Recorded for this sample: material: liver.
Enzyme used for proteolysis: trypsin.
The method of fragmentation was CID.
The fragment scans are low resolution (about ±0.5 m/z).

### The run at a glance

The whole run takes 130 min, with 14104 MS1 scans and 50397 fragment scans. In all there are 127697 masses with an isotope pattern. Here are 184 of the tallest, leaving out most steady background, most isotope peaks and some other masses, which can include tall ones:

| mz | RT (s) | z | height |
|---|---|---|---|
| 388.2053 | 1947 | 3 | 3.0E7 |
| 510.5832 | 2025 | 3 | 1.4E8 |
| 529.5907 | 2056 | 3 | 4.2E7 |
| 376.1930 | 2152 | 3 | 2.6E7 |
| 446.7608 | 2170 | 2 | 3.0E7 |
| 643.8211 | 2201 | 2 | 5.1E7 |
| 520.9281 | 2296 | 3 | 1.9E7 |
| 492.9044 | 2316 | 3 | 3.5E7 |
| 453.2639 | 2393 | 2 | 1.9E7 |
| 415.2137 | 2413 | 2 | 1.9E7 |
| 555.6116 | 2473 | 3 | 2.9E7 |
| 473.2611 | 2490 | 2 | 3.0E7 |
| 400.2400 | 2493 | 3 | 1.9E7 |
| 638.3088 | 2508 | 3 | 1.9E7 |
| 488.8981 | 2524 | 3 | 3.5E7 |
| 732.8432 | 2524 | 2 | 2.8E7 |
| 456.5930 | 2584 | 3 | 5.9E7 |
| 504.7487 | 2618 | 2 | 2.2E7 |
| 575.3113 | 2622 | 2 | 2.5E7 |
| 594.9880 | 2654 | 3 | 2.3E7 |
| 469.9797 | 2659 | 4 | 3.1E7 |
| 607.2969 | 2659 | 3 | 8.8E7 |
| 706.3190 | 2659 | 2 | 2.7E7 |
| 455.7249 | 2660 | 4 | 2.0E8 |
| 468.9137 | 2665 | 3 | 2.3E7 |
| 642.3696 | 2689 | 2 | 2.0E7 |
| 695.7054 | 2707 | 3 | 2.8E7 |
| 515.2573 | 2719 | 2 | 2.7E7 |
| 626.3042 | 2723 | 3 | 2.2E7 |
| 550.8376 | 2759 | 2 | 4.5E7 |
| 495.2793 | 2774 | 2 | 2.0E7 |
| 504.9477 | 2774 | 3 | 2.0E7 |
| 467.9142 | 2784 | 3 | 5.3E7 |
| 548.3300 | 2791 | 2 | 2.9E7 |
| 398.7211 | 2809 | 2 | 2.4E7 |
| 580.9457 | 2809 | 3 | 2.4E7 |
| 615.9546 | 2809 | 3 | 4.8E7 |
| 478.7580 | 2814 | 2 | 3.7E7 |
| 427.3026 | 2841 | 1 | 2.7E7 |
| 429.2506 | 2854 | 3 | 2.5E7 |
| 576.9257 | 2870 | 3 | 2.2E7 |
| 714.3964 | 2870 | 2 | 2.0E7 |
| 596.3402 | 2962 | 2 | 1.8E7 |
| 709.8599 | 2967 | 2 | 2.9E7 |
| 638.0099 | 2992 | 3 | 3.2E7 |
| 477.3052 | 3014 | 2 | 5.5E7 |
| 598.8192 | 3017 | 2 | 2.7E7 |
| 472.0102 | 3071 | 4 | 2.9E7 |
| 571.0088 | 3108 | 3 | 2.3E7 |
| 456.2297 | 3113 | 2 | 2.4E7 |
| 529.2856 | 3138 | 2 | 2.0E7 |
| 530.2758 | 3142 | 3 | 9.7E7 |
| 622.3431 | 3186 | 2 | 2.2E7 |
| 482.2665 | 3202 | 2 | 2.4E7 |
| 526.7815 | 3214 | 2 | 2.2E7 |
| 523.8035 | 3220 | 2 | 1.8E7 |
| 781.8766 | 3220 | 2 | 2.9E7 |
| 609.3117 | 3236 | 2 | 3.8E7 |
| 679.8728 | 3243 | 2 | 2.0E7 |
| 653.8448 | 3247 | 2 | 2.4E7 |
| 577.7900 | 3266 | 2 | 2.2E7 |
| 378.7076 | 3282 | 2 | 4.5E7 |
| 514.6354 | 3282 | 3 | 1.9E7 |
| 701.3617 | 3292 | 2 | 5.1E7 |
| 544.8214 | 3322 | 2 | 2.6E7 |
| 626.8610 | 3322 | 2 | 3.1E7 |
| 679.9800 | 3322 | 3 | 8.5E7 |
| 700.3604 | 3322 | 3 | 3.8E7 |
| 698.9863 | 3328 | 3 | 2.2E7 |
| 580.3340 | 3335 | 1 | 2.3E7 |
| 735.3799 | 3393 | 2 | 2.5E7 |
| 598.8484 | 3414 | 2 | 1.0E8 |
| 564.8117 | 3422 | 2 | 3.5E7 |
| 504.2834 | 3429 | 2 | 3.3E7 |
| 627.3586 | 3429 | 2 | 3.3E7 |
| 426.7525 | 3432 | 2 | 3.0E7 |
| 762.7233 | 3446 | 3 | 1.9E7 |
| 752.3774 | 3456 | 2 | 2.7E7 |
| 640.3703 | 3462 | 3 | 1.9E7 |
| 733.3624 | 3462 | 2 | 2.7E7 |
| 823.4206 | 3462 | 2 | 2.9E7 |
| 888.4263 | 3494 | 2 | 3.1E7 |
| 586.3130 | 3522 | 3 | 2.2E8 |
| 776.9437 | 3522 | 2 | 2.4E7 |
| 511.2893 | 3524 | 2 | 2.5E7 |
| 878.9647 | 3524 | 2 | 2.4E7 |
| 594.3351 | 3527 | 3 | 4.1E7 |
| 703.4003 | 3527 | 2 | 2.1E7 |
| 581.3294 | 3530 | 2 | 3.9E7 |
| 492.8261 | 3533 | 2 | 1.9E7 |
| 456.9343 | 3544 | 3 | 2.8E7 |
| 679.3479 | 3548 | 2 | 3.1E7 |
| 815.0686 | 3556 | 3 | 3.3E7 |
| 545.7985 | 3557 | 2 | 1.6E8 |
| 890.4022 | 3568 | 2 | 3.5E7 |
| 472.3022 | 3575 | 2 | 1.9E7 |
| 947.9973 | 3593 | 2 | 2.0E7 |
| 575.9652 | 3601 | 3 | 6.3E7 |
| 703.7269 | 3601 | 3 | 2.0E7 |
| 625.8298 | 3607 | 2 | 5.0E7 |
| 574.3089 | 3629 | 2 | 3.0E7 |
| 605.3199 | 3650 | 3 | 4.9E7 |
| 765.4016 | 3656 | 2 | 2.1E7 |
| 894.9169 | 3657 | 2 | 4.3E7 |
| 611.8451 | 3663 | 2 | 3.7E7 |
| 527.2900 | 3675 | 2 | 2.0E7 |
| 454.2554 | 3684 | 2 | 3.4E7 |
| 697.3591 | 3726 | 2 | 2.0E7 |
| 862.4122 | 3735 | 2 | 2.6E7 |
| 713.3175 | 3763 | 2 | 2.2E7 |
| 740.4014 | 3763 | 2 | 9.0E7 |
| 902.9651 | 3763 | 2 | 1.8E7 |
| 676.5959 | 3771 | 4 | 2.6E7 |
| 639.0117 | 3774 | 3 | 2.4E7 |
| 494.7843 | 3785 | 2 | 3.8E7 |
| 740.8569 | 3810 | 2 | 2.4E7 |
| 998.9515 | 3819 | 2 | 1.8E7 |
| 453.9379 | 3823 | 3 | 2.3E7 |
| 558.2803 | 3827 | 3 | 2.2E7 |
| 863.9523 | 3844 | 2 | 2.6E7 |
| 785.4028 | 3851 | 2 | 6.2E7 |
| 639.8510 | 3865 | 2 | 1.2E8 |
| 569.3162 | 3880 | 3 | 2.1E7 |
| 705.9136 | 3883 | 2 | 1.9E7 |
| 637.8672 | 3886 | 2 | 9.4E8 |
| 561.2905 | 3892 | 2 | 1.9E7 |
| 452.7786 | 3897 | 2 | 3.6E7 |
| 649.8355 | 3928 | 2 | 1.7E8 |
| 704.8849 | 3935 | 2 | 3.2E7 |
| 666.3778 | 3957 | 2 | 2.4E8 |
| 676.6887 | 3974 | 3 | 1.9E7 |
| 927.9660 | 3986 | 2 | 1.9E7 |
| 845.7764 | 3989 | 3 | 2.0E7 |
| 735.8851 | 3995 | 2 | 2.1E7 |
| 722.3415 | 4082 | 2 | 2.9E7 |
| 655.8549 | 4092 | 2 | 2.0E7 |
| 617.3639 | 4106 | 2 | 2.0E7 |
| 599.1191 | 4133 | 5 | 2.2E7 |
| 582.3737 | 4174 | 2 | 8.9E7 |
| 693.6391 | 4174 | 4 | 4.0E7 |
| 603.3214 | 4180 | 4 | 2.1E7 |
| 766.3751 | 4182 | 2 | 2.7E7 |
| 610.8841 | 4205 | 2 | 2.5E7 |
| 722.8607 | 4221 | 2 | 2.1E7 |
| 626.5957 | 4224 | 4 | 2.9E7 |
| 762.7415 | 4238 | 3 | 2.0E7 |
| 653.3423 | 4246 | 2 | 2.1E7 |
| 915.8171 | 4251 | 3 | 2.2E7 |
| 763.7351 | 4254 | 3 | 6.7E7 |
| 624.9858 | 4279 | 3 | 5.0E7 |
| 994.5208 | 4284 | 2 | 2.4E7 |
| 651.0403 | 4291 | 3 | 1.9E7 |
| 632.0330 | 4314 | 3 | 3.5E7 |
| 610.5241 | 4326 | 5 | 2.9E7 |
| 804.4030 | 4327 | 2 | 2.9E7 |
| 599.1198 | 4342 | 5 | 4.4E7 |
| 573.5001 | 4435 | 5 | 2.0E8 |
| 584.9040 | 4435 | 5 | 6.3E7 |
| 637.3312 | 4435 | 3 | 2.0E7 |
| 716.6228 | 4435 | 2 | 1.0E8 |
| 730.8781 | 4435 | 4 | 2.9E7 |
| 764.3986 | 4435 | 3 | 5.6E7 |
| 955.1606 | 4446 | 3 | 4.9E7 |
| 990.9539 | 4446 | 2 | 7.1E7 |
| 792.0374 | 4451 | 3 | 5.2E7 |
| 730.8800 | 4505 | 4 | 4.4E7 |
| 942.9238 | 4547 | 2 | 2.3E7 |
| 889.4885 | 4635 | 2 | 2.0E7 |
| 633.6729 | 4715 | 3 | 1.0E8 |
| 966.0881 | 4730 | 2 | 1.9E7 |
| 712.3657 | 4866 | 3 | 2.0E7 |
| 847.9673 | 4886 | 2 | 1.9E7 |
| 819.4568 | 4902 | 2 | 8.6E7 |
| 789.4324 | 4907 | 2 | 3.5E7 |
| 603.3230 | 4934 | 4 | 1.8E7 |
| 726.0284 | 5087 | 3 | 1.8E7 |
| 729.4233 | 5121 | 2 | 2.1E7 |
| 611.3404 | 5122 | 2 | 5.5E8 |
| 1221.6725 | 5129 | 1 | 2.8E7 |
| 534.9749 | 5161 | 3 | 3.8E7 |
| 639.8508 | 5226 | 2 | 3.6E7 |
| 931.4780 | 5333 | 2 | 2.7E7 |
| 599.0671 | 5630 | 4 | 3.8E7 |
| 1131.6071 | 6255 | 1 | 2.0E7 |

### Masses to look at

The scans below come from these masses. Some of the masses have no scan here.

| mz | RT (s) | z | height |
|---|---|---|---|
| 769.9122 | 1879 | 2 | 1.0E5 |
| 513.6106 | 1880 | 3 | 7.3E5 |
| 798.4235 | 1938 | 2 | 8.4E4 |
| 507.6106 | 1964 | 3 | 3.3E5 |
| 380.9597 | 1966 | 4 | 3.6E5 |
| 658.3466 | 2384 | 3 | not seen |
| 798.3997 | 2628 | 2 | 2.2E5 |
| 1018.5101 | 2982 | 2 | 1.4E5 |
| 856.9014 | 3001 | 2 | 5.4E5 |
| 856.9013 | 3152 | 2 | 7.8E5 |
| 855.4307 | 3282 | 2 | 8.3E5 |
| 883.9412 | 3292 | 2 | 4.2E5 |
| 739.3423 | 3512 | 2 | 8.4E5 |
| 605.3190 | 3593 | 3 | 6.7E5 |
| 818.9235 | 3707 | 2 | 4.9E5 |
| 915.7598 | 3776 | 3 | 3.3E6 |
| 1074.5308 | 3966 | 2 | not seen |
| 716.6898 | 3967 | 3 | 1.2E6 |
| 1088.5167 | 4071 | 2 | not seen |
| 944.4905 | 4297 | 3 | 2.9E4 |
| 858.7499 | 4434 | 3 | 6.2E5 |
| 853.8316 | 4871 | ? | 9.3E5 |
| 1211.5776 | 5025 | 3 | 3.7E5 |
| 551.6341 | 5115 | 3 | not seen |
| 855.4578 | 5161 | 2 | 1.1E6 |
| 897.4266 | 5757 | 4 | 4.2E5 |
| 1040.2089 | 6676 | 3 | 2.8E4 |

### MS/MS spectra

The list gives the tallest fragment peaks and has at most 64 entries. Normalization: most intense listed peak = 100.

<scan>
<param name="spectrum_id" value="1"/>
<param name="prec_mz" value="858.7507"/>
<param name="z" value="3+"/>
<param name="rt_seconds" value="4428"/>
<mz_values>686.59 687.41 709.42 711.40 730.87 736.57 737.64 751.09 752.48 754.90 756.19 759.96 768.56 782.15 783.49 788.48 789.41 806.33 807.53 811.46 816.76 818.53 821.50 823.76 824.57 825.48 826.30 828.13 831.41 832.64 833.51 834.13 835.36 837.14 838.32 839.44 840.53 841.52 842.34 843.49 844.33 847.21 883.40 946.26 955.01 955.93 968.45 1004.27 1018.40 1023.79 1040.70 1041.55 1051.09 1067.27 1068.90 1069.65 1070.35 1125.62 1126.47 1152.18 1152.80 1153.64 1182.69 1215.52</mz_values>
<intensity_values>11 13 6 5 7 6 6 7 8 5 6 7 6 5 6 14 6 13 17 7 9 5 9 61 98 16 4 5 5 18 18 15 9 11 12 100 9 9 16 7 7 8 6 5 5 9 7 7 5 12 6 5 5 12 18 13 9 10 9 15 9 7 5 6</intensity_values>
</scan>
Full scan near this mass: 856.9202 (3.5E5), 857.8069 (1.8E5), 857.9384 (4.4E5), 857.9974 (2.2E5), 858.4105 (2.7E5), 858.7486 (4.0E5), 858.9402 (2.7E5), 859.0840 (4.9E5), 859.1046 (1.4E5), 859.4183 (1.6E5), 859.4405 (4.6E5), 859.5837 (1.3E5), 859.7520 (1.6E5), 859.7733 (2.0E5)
Peptide candidates:
1. [+57.0215]-TLGISPFHEFADVVFTANDSGHR [25%]
Assignments:
806.33  y22 3+
839.44  y8-H2O
840.53  y8-H2O 13C
1023.79  y18 2+
1067.27  y19 2+
1152.18  y21 2+

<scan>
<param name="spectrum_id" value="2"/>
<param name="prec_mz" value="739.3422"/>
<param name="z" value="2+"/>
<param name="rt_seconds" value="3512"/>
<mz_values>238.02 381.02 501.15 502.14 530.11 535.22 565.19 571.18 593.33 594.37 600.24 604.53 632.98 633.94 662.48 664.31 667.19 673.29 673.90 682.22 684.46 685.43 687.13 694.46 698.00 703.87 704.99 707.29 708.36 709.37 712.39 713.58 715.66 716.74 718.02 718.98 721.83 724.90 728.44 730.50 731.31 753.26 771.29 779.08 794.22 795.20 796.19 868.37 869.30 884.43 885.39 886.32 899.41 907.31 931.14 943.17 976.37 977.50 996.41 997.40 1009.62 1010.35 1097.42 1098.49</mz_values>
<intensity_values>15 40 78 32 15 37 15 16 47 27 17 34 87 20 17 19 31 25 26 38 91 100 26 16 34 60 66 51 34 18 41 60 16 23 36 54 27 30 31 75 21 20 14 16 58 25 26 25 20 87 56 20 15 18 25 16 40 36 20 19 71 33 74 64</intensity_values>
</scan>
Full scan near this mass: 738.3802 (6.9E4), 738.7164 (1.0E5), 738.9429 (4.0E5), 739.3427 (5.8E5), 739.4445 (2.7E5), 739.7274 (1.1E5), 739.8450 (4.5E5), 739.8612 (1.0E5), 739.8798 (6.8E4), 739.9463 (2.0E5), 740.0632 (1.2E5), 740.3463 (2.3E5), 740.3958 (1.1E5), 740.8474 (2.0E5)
Peptide candidates:
1. [+57.0215]-YC[+57.0215]TQDAFFQIK [85%]
Assignments:
381.02  b2
535.22  y4
682.22  y5
730.50  precursor-H2O 2+
753.26  y6
779.08  b6-NH3
796.19  b6
868.37  y7
943.17  b7
996.41  y8
1097.42  y9
1098.49  y9 13C

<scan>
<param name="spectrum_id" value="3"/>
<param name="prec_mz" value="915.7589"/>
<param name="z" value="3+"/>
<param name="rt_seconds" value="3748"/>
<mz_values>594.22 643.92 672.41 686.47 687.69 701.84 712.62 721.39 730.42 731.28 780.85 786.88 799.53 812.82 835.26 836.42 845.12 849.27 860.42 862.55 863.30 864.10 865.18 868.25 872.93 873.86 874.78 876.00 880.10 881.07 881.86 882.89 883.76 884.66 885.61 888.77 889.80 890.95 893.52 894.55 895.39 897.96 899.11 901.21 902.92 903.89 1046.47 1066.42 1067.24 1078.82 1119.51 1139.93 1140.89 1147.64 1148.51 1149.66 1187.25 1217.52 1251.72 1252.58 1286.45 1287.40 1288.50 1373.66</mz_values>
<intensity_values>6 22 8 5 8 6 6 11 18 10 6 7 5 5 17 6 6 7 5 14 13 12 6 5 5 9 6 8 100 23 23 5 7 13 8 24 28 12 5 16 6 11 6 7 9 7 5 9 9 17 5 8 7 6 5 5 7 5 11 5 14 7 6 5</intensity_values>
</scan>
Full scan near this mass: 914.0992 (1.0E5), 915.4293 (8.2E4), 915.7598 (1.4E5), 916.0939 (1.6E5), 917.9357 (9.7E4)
Peptide candidates:
1. [+57.0215]-ATFHTPFSQLGQSPEAC[+57.0215]SSYTFPK [25%]
2. ATFH[+57.0215]TPFSQLGQSPEAC[+57.0215]SSYTFPK [10%]
The site of the modification is ambiguous.
Assignments, assuming the first:
643.92  y11 2+
687.69  y12 2+
721.39  b13-H2O 2+
730.42  b13 2+
1066.42  y19 2+
1251.72  b22 2+
1286.45  y11
1287.40  y11 13C
1373.66  y12

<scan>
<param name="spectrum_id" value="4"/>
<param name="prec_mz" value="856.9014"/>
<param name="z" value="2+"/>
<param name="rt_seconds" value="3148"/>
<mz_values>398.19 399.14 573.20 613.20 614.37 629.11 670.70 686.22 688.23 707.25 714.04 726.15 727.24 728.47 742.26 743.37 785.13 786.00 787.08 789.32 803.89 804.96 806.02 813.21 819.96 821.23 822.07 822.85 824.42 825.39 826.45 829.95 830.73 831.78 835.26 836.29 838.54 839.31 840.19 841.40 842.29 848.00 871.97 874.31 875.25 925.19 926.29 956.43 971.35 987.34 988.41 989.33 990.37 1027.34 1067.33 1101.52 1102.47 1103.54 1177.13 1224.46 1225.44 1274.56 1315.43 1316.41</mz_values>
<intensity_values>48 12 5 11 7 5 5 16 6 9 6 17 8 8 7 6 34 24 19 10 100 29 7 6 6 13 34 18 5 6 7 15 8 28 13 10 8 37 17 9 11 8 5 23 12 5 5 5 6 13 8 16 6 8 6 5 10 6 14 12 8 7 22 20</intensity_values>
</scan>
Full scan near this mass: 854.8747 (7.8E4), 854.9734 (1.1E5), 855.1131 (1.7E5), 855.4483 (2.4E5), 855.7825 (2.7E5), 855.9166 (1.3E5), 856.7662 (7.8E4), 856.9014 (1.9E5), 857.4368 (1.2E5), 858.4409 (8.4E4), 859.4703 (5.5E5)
Peptide candidates:
1. [+57.0215]-NYDYILSTGC[+57.0215]APPGK [70%]
Assignments:
398.19  y4
399.14  y4 13C
613.20  b4
629.11  y6
686.22  y7
726.15  b5
727.24  b5 13C
821.23  b6-H2O
839.31  b6
840.19  b6 13C
848.00  precursor-H2O 2+
874.31  y9
875.25  y9 13C
926.29  b7
987.34  y10
988.41  y10 13C
1027.34  b8
1067.33  b9-NH3
1315.43  b11
1316.41  b11 13C

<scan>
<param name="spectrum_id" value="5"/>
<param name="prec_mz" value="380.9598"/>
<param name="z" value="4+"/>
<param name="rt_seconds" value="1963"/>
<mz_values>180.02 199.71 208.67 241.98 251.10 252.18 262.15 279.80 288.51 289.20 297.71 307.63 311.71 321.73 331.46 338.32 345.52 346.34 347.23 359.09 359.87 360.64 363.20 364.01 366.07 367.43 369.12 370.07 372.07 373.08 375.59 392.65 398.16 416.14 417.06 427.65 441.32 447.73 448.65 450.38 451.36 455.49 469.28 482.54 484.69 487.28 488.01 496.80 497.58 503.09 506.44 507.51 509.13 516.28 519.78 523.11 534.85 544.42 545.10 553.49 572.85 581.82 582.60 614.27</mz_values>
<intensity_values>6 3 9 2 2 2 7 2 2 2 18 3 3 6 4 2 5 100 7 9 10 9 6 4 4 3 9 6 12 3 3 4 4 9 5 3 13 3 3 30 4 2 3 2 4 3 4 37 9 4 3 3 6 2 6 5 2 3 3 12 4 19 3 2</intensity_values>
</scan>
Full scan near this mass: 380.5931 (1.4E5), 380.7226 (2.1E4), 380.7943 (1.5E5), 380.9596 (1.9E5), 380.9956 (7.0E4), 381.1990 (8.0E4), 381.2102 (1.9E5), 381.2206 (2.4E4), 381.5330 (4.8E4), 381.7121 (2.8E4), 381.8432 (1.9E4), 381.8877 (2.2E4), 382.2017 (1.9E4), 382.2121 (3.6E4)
Peptide candidates:
1. LHEEIDRVIGPSR [99%]
Assignments:
208.67  y4 2+
251.10  b2
359.09  y3
369.12  b6 2+
416.14  y4
441.32  y8-H2O 2+
450.38  y8 2+
496.80  b8 2+
509.13  b4
553.49  b9 2+
581.82  b10 2+

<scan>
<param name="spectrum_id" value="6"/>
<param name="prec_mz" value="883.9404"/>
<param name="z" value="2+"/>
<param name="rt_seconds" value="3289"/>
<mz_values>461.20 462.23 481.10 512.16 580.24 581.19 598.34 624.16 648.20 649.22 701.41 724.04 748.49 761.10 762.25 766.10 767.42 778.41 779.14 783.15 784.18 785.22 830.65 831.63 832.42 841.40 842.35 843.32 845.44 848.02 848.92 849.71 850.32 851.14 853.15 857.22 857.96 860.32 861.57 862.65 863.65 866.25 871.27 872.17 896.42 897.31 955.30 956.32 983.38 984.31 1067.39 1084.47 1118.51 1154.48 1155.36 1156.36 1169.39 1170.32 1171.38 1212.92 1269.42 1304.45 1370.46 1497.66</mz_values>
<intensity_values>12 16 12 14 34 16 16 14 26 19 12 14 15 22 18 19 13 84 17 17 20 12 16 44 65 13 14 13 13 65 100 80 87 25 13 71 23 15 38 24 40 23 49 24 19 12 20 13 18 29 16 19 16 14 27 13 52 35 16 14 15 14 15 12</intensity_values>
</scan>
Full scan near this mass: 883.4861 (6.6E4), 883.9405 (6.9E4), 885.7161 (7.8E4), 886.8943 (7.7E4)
Peptide candidates:
1. [+57.0215]-GALVTVGQLSC[+57.0215]YDQAK [35%]
Assignments:
461.20  y4
481.10  b5-H2O
580.24  b6-H2O
581.19  b6-H2O 13C
598.34  b6
624.16  y5
783.15  b8
784.18  y6
785.22  y6 13C
853.15  y7-H2O
871.27  y7
872.17  y7 13C
896.42  b9
897.31  b9 13C
983.38  b10
984.31  y8
1169.39  y10
1170.32  y10 13C

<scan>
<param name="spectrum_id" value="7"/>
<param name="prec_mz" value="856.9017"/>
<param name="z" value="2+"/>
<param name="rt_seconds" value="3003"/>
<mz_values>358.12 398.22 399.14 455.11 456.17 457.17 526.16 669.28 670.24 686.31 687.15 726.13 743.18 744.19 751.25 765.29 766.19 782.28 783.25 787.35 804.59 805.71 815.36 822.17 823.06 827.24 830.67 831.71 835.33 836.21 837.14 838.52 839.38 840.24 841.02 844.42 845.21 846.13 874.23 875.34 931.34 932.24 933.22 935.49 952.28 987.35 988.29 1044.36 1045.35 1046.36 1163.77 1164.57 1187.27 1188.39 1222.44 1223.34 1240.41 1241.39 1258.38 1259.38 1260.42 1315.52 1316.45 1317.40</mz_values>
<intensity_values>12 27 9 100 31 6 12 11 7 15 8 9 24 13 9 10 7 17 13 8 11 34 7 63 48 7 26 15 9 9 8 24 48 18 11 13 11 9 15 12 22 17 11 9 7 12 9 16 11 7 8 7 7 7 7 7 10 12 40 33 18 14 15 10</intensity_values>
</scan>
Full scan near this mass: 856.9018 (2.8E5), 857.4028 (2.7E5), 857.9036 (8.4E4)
Peptide candidates: no confident match

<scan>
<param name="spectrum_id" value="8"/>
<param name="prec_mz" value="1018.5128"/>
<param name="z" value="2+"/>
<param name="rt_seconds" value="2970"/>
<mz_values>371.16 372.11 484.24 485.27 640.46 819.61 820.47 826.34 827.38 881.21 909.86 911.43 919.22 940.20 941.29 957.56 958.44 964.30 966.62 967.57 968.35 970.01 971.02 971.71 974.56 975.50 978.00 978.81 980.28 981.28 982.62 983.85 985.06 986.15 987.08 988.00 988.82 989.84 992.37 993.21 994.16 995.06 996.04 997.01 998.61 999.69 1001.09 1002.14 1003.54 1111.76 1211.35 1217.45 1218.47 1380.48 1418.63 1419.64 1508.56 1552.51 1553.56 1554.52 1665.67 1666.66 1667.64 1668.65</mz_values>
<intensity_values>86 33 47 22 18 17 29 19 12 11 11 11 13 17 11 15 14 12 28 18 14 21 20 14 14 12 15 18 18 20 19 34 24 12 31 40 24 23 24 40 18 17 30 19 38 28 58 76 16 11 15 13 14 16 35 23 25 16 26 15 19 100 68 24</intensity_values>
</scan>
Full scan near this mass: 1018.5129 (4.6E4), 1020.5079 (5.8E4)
Peptide candidates:
1. TQVTVQYM[+15.9949]QDN[+0.9840]GAVIPVR [25%]
Assignments:
371.16  y3
484.24  y4
640.46  b6-NH3
820.47  b7
826.34  y8
827.38  y8 13C
1552.51  b14
1665.67  b15

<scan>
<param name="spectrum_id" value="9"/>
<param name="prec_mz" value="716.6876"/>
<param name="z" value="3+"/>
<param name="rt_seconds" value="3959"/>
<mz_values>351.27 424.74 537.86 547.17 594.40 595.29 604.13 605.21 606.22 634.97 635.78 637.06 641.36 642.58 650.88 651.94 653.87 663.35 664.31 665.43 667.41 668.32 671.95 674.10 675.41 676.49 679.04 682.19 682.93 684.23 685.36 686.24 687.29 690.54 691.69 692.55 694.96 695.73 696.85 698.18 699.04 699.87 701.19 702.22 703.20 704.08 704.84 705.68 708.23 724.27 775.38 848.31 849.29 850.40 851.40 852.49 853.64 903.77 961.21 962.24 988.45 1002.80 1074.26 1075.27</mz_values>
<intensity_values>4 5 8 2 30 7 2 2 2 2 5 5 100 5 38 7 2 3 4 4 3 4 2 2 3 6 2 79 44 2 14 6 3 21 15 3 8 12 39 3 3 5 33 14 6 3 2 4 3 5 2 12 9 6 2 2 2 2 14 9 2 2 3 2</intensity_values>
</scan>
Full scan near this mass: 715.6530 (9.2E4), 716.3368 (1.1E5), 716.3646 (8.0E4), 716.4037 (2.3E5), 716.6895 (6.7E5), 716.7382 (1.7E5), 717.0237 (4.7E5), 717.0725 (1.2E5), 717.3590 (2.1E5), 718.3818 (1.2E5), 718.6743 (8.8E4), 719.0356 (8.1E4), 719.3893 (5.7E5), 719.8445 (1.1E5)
Peptide candidates:
1. [+57.0215]-GSSHQVEYEILFPGC[+57.0215]VLR [25%]
2. GSSHQVEYE[+57.0215]ILFPGC[+57.0215]VLR [5%]
3. GSSH[+57.0215]QVEYEILFPGC[+57.0215]VLR [5%]
The site of the modification is ambiguous.
Assignments, assuming the first:
537.86  y9 2+ or b9 2+
547.17  y4
594.40  b10 2+
604.13  y5
650.88  b11 2+
701.19  y6
702.22  y6 13C
724.27  b12 2+
848.31  y7
849.29  y7 13C
961.21  y8
962.24  y8 13C
1074.26  b9
1075.27  b9 13C

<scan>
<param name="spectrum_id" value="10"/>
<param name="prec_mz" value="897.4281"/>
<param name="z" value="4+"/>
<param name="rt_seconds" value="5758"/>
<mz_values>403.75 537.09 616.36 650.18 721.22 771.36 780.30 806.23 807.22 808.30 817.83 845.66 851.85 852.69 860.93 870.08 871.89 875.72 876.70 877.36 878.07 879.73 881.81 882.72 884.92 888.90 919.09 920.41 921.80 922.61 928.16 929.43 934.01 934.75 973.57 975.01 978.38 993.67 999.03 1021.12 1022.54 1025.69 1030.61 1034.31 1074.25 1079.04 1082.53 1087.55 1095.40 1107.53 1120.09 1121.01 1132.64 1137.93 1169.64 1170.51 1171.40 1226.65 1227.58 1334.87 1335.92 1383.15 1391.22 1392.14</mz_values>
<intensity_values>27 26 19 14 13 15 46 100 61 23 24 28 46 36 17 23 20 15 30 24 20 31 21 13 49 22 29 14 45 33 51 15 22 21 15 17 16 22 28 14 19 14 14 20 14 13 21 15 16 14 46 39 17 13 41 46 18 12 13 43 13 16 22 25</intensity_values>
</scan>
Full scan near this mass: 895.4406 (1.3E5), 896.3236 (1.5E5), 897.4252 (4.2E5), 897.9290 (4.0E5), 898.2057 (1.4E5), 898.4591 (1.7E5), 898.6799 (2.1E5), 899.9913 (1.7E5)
Peptide candidates:
1. EFWEKEVEEIDRYLEDQVNTDLPYEIER [90%]
Assignments:
403.75  y6 2+
780.30  b18 3+
806.23  y6
807.22  y6 13C
860.93  y14 2+
877.36  b13 2+
920.41  a7
928.16  b22 3+
934.01  b14 2+
1095.40  b26 3+
1120.09  b17 2+
1169.64  b18 2+
1226.65  b19 2+
1334.87  b21 2+
1391.22  b22 2+

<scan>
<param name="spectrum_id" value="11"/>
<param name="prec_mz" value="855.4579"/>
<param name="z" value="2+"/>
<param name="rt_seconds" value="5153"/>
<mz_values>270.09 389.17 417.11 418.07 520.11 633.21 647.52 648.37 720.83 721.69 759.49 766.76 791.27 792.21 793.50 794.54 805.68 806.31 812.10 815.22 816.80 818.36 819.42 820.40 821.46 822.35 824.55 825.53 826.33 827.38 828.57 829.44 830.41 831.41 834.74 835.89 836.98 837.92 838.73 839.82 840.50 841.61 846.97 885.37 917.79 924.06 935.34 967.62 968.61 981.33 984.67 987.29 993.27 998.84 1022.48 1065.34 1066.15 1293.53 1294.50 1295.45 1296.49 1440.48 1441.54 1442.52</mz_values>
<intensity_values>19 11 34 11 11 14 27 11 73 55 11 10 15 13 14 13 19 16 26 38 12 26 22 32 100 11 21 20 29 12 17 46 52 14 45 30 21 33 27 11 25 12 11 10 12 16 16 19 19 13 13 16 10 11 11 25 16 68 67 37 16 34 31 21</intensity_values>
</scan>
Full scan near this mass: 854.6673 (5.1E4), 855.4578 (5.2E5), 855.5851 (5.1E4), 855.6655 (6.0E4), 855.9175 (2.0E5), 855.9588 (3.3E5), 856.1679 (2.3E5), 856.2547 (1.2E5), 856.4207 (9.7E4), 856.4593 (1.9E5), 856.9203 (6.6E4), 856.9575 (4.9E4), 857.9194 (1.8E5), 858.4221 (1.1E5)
Peptide candidates: not identified

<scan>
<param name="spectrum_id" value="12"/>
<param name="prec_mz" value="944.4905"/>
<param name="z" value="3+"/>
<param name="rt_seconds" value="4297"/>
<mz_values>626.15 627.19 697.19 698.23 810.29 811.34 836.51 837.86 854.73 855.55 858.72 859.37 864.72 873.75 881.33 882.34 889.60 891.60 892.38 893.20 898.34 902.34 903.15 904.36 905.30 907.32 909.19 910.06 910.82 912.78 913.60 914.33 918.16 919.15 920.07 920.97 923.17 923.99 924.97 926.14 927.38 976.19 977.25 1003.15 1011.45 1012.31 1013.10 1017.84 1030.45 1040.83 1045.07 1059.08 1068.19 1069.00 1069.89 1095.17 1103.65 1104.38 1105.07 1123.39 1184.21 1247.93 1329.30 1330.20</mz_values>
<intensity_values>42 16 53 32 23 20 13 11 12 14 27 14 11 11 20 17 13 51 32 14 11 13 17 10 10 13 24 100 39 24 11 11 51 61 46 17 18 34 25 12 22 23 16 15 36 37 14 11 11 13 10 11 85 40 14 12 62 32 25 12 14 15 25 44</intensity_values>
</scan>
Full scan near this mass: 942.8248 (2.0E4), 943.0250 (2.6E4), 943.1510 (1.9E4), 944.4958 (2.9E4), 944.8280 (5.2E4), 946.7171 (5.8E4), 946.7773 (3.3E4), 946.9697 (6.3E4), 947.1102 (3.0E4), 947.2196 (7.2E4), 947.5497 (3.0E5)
Peptide candidates:
1. [+57.0215]-SPKPVVAAISGSC[+57.0215]LGGGLELAIAC[+57.0215]QYR [30%]
Assignments:
626.15  y4
627.19  y4 13C
697.19  y5
810.29  y6
881.33  y7
912.78  y17 2+
919.15  b19 2+
976.19  b20 2+
1011.45  b21 2+
1068.19  b22 2+
1103.65  b23 2+
1123.39  y9
1247.93  b25 2+
1329.30  b26 2+

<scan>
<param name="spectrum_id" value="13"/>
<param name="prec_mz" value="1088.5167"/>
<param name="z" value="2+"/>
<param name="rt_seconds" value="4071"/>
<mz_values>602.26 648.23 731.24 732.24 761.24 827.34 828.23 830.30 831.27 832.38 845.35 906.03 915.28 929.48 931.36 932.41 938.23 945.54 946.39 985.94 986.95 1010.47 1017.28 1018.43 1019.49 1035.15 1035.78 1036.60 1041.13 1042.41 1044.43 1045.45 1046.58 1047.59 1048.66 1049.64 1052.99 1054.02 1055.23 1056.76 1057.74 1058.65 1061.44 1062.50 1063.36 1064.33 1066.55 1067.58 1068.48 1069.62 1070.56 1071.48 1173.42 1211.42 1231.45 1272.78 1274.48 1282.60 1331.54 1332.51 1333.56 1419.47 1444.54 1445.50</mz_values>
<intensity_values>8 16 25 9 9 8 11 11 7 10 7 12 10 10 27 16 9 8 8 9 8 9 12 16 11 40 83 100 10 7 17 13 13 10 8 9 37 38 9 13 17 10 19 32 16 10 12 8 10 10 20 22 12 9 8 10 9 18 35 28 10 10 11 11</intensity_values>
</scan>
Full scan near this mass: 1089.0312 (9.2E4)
Peptide candidates:
1. [+57.0215]-DLGLSESGEDVNAAILDESGK [35%]
Assignments:
648.23  y6
761.24  y7
832.38  y8
945.54  b9
1042.41  b10-H2O
1231.45  y12

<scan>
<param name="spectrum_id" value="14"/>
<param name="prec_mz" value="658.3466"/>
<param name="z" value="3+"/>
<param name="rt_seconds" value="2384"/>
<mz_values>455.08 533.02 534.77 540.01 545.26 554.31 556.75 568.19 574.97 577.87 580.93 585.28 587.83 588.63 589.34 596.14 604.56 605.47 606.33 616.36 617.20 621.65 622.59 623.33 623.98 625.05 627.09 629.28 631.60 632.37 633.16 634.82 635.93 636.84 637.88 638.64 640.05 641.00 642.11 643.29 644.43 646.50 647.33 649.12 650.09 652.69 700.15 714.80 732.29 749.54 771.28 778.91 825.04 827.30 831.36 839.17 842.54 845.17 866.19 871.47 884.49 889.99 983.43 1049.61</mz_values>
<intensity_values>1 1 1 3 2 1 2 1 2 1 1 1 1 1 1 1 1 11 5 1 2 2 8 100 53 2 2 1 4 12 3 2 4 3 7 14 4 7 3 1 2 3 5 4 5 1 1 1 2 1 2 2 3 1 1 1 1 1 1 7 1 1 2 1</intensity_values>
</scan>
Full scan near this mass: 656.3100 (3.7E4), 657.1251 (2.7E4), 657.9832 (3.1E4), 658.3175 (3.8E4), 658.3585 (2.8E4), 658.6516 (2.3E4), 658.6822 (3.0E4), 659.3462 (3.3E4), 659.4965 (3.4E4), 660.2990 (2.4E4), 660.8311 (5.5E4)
Peptide candidates:
1. EKGPYYTHLGAGPSVAAVR [65%]
Assignments:
545.26  b9 2+
637.88  b12 2+

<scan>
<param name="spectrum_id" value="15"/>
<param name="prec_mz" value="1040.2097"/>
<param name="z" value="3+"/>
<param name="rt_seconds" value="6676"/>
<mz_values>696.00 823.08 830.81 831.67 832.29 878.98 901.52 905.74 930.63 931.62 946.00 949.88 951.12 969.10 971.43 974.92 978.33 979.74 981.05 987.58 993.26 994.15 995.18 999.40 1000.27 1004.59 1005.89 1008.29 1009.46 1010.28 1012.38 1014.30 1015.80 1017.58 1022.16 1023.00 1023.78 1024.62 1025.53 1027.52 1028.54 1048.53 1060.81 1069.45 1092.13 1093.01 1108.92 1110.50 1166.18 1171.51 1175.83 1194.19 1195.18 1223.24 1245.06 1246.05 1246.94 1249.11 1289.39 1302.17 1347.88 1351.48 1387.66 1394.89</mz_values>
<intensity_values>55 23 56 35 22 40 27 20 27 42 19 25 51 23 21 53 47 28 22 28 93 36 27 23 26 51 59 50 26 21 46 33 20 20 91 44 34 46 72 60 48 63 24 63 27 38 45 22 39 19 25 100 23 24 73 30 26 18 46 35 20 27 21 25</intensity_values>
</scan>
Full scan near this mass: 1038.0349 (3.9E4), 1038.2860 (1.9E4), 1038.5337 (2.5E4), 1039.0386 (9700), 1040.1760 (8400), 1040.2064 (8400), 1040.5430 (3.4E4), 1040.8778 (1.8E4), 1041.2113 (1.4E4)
Peptide candidates:
1. ESLGEDTGFVGEVLNAIPMLLH[+57.0215]IPGLPDK [20%]
2. ESLGEDTGFVGEVLNAIPMLLHIPGLPD[+57.0215]K [5%]
3. ESLGEDTGFVGEVLNAIPM[+57.0215]LLHIPGLPDK [5%]
The site of the modification is ambiguous.
Assignments, assuming the first:
930.63  y26 3+
949.88  y17 2+
971.43  b19-H2O 2+
1014.30  y18 2+
1092.13  y20 2+
1194.19  y22 2+
1245.06  y23 2+
1302.17  y24 2+
1387.66  y12

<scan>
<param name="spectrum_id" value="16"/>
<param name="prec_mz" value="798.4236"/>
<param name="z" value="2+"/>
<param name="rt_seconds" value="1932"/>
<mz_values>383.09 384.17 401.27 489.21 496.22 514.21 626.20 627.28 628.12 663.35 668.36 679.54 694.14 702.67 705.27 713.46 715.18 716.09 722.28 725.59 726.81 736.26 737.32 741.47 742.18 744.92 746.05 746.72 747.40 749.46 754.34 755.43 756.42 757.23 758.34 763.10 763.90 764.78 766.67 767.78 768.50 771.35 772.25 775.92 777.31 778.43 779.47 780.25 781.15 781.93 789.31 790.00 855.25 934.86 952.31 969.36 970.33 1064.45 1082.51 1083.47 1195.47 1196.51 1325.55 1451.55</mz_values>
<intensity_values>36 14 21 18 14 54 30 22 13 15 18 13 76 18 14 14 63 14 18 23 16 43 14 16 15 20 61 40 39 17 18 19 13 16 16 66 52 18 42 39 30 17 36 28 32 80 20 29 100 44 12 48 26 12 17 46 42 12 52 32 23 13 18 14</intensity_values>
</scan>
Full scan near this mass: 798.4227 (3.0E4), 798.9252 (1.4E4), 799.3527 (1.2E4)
Peptide candidates:
1. [+57.0215]-LTEIINTQHENVK [65%]
Assignments:
383.09  b3-H2O
489.21  y4
496.22  b4-H2O
514.21  b4
626.20  y5
627.28  b5
713.46  y12 2+
754.34  y6
789.31  precursor-H2O 2+
855.25  y7
952.31  y8-NH3 or b8-H2O
969.36  y8
1064.45  y9-H2O
1082.51  y9
1083.47  y9 13C
1195.47  y10
1196.51  y10 13C

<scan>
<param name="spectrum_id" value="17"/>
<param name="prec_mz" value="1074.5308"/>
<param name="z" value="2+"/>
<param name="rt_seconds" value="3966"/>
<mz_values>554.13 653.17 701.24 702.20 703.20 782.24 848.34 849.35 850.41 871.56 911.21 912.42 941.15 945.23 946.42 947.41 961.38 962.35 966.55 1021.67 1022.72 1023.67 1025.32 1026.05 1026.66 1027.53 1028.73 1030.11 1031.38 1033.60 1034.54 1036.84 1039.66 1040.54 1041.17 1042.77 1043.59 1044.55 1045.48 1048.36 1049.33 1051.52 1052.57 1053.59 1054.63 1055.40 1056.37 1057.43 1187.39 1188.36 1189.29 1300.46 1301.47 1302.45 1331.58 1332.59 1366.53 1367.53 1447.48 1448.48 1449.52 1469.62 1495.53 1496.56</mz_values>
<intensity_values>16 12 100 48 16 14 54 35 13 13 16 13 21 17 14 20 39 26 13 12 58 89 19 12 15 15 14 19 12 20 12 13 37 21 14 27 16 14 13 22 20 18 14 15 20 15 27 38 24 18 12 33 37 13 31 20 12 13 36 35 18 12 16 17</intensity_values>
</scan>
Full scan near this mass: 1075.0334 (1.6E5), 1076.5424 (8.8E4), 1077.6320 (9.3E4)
Peptide candidates:
1. GSSH[+57.0215]QVEYEILFPGC[+57.0215]VLR [15%]
2. [+57.0215]-GSSHQVEYEILFPGC[+57.0215]VLR [10%]
The site of the modification is ambiguous.
Assignments, assuming the first:
554.13  b5
653.17  b6
701.24  y6
702.20  y6 13C
782.24  b7
848.34  y7
849.35  y7 13C
945.23  b8
961.38  y8
962.35  y8 13C
1056.37  b9-H2O
1187.39  b10
1188.36  b10 13C
1300.46  b11
1366.53  y11
1447.48  b12
1448.48  b12 13C
1495.53  y12
1496.56  y12 13C

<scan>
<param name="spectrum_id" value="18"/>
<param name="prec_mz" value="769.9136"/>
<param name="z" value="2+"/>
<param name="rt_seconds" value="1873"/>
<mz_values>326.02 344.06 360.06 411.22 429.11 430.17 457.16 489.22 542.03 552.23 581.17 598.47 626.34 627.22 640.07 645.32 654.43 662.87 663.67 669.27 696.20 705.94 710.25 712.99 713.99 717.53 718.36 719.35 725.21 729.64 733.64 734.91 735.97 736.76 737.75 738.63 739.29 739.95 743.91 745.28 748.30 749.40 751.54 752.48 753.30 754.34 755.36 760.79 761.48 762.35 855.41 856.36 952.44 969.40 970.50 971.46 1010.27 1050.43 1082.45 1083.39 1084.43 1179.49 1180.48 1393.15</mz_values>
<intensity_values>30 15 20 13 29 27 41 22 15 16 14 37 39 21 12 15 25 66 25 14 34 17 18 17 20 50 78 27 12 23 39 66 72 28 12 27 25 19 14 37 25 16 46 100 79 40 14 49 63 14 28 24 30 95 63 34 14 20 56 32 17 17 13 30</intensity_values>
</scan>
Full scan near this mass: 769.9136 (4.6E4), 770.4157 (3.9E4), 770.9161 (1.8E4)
Peptide candidates:
1. LTEIINTQHENVK [99%]
Assignments:
326.02  b3-H2O
344.06  b3
360.06  y3
429.11  a4
457.16  b4
489.22  y4
552.23  b5-H2O
598.47  y10 2+
626.34  y5
627.22  y5 13C
662.87  y11 2+
754.34  y6
755.36  y6 13C
760.79  precursor-H2O 2+
855.41  y7
952.44  y8-NH3
969.40  y8
970.50  y8 13C
1050.43  b9
1082.45  y9
1083.39  y9 13C
1179.49  b10
1180.48  b10 13C

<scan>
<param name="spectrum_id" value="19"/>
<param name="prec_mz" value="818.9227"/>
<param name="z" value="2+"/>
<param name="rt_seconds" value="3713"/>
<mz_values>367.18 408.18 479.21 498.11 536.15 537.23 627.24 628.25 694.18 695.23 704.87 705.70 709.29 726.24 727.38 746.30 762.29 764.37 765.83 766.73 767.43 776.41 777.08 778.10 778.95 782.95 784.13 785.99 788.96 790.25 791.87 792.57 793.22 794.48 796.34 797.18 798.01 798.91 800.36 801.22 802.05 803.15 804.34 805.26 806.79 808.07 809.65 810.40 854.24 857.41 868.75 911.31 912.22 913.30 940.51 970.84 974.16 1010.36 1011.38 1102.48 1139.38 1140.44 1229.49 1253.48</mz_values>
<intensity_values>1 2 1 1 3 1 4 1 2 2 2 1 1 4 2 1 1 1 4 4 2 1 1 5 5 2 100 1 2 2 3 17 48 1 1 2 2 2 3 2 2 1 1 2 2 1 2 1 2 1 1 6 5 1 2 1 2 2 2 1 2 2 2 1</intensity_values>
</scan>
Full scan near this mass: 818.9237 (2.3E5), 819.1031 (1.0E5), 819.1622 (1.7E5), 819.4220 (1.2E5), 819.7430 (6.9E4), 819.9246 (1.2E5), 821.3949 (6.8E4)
Peptide candidates:
1. [+57.0215]-LTLLEVGC[+57.0215]GTGANFK [35%]
Assignments:
408.18  y3
536.15  y5
537.23  y5 13C
627.24  b5
628.25  b5 13C
694.18  y7
726.24  b6
727.38  b6 13C
911.31  y9
1010.36  y10
1140.44  b11-H2O

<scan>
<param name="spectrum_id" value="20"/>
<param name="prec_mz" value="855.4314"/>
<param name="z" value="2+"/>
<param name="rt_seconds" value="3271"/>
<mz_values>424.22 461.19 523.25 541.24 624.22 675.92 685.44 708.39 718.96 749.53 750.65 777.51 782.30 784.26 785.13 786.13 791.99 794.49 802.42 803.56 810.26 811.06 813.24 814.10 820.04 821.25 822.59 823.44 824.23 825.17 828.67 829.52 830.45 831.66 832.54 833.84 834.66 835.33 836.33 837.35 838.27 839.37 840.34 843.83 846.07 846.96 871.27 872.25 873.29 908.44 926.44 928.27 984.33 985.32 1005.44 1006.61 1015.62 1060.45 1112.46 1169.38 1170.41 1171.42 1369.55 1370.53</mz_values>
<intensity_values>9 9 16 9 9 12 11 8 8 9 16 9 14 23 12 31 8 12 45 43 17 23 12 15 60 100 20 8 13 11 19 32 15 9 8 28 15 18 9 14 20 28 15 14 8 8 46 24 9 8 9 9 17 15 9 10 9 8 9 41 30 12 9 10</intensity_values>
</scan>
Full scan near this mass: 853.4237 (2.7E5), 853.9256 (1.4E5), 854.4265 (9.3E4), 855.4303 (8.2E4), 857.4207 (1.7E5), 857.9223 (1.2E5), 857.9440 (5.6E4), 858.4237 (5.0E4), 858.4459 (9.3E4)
Peptide candidates:
1. GALVTVGQLSC[+57.0215]YDQAK [99%]
Assignments:
424.22  b5-H2O
461.19  y4
523.25  b6-H2O
541.24  b6
624.22  y5
685.44  y12 2+
708.39  b8-H2O
784.26  y6
785.13  y6 13C
839.37  b9
840.34  b9 13C
871.27  y7
872.25  y7 13C
908.44  b10-H2O
926.44  b10
984.33  y8
1112.46  y9
1169.38  y10
1170.41  y10 13C
1369.55  y12

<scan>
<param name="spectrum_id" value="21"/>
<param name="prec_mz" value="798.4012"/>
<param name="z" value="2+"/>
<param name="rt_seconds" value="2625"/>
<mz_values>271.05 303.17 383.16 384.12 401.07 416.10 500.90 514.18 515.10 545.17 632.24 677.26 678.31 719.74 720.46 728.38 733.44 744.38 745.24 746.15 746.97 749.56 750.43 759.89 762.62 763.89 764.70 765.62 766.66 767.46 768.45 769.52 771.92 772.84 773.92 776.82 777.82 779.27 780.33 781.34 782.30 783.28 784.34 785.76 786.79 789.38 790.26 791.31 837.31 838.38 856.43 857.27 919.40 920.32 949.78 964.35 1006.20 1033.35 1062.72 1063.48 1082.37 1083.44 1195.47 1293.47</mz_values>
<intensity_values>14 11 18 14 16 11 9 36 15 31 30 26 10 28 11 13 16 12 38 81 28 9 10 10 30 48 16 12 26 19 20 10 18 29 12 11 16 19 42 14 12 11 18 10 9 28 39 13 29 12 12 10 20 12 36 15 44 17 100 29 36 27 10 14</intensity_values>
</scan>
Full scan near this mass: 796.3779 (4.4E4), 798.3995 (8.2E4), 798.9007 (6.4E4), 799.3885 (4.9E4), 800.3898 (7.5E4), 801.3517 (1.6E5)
Peptide candidates:
1. [+57.0215]-ITEIYEGTSEIQR [70%]
Assignments:
303.17  y2
383.16  b3-H2O
401.07  b3
416.10  y3
514.18  b4
515.10  b4 13C
545.17  y4
632.24  y5
677.26  b5
678.31  b5 13C
733.44  y6
789.38  precursor-H2O 2+
790.26  y7
791.31  y7 13C
919.40  y8
920.32  y8 13C
964.35  b8
1033.35  b9-H2O
1082.37  y9
1083.44  y9 13C
1195.47  y10
1293.47  b11

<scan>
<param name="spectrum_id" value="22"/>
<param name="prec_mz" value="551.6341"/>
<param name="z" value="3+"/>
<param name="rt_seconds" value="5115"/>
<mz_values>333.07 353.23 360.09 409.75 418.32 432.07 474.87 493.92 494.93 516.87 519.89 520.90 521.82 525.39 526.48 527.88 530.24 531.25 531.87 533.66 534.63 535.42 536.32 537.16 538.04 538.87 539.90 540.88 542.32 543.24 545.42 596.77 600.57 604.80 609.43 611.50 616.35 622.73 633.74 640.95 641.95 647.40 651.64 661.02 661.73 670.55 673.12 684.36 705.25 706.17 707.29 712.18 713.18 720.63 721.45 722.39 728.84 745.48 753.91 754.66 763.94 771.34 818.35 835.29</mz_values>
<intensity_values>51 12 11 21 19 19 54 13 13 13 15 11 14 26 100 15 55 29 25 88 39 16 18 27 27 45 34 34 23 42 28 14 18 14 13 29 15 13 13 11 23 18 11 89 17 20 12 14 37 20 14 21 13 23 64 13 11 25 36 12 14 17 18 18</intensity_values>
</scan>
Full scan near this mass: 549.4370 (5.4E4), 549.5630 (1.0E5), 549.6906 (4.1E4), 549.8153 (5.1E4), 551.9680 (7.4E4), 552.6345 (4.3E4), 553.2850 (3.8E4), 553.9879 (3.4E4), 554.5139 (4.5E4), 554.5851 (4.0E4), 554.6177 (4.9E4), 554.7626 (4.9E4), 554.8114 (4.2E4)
Peptide candidates:
1. VIFPGTGYLC[+57.0215]LVWK [90%]
Assignments:
333.07  y2
360.09  b3
418.32  b8 2+
432.07  y3
474.87  b9 2+
519.89  y8 2+
611.50  b11 2+
647.40  y11 2+
661.02  b12 2+
705.25  y5
706.17  y5 13C
753.91  b13 2+
818.35  y6
835.29  b8

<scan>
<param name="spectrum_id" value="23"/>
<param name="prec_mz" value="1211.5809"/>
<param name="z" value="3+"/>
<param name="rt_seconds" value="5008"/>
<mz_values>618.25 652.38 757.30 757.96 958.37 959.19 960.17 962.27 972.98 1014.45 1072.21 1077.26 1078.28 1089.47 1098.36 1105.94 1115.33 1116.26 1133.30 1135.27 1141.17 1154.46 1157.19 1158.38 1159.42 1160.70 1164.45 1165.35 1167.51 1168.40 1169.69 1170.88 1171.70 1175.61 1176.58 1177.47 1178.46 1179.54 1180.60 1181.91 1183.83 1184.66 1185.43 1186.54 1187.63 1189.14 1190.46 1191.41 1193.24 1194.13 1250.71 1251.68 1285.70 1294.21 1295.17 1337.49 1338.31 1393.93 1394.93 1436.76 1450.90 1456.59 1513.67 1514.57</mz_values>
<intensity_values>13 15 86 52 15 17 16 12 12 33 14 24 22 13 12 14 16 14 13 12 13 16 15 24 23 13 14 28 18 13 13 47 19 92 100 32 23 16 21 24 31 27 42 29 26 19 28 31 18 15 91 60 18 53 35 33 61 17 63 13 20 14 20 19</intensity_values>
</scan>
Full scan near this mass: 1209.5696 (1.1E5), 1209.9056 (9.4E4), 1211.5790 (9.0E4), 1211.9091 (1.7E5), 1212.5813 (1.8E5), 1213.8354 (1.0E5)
Peptide candidates:
1. VNEC[+57.0215]TEILSSPGC[+57.0215]QIFNAVPILIDYC[+57.0215]PGSHNK [90%]
Assignments:
652.38  y11 2+
757.30  y13 2+
962.27  y8
972.98  y17 2+
1077.26  y9
1190.46  y10
1250.71  y22 2+
1294.21  y23 2+
1337.49  y24 2+
1450.90  y26 2+
1513.67  y13
1514.57  y13 13C

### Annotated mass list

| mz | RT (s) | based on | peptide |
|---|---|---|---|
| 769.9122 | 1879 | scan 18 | LTEIINTQHENVK |
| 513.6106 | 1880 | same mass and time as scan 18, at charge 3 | LTEIINTQHENVK |
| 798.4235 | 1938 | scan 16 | [+57.0215]-LTEIINTQHENVK (uncertain) |
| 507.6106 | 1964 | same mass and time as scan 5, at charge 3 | LHEEIDRVIGPSR |
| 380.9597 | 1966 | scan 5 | LHEEIDRVIGPSR |
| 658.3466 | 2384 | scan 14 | EKGPYYTHLGAGPSVAAVR (uncertain) |
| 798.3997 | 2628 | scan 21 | [+57.0215]-ITEIYEGTSEIQR (uncertain) |
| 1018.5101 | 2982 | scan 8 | TQVTVQYM[+15.9949]QDN[+0.9840]GAVIPVR (only a guess) |
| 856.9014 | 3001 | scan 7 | unlabelled |
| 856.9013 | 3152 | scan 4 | [+57.0215]-NYDYILSTGC[+57.0215]APPGK (uncertain) |
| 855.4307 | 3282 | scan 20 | GALVTVGQLSC[+57.0215]YDQAK |
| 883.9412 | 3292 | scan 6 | [+57.0215]-GALVTVGQLSC[+57.0215]YDQAK (only a guess) |
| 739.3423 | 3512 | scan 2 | [+57.0215]-YC[+57.0215]TQDAFFQIK |
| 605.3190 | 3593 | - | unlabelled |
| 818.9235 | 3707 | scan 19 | [+57.0215]-LTLLEVGC[+57.0215]GTGANFK (only a guess) |
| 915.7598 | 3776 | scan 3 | [+57.0215]-ATFHTPFSQLGQSPEAC[+57.0215]SSYTFPK (only a guess) |
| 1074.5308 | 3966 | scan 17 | GSSH[+57.0215]QVEYEILFPGC[+57.0215]VLR (only a guess) |
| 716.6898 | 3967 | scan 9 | [+57.0215]-GSSHQVEYEILFPGC[+57.0215]VLR (only a guess) |
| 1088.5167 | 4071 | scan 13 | [+57.0215]-DLGLSESGEDVNAAILDESGK (only a guess) |
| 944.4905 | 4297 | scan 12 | [+57.0215]-SPKPVVAAISGSC[+57.0215]LGGGLELAIAC[+57.0215]QYR (only a guess) |
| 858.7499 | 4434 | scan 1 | [+57.0215]-TLGISPFHEFADVVFTANDSGHR (only a guess) |
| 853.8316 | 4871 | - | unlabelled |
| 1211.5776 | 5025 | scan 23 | VNEC[+57.0215]TEILSSPGC[+57.0215]QIFNAVPILIDYC[+57.0215]PGSHNK |
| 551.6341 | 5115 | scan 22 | VIFPGTGYLC[+57.0215]LVWK |
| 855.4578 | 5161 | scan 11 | unlabelled |
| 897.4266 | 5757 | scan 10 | EFWEKEVEEIDRYLEDQVNTDLPYEIER |
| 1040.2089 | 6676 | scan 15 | ESLGEDTGFVGEVLNAIPMLLH[+57.0215]IPGLPDK (only a guess) |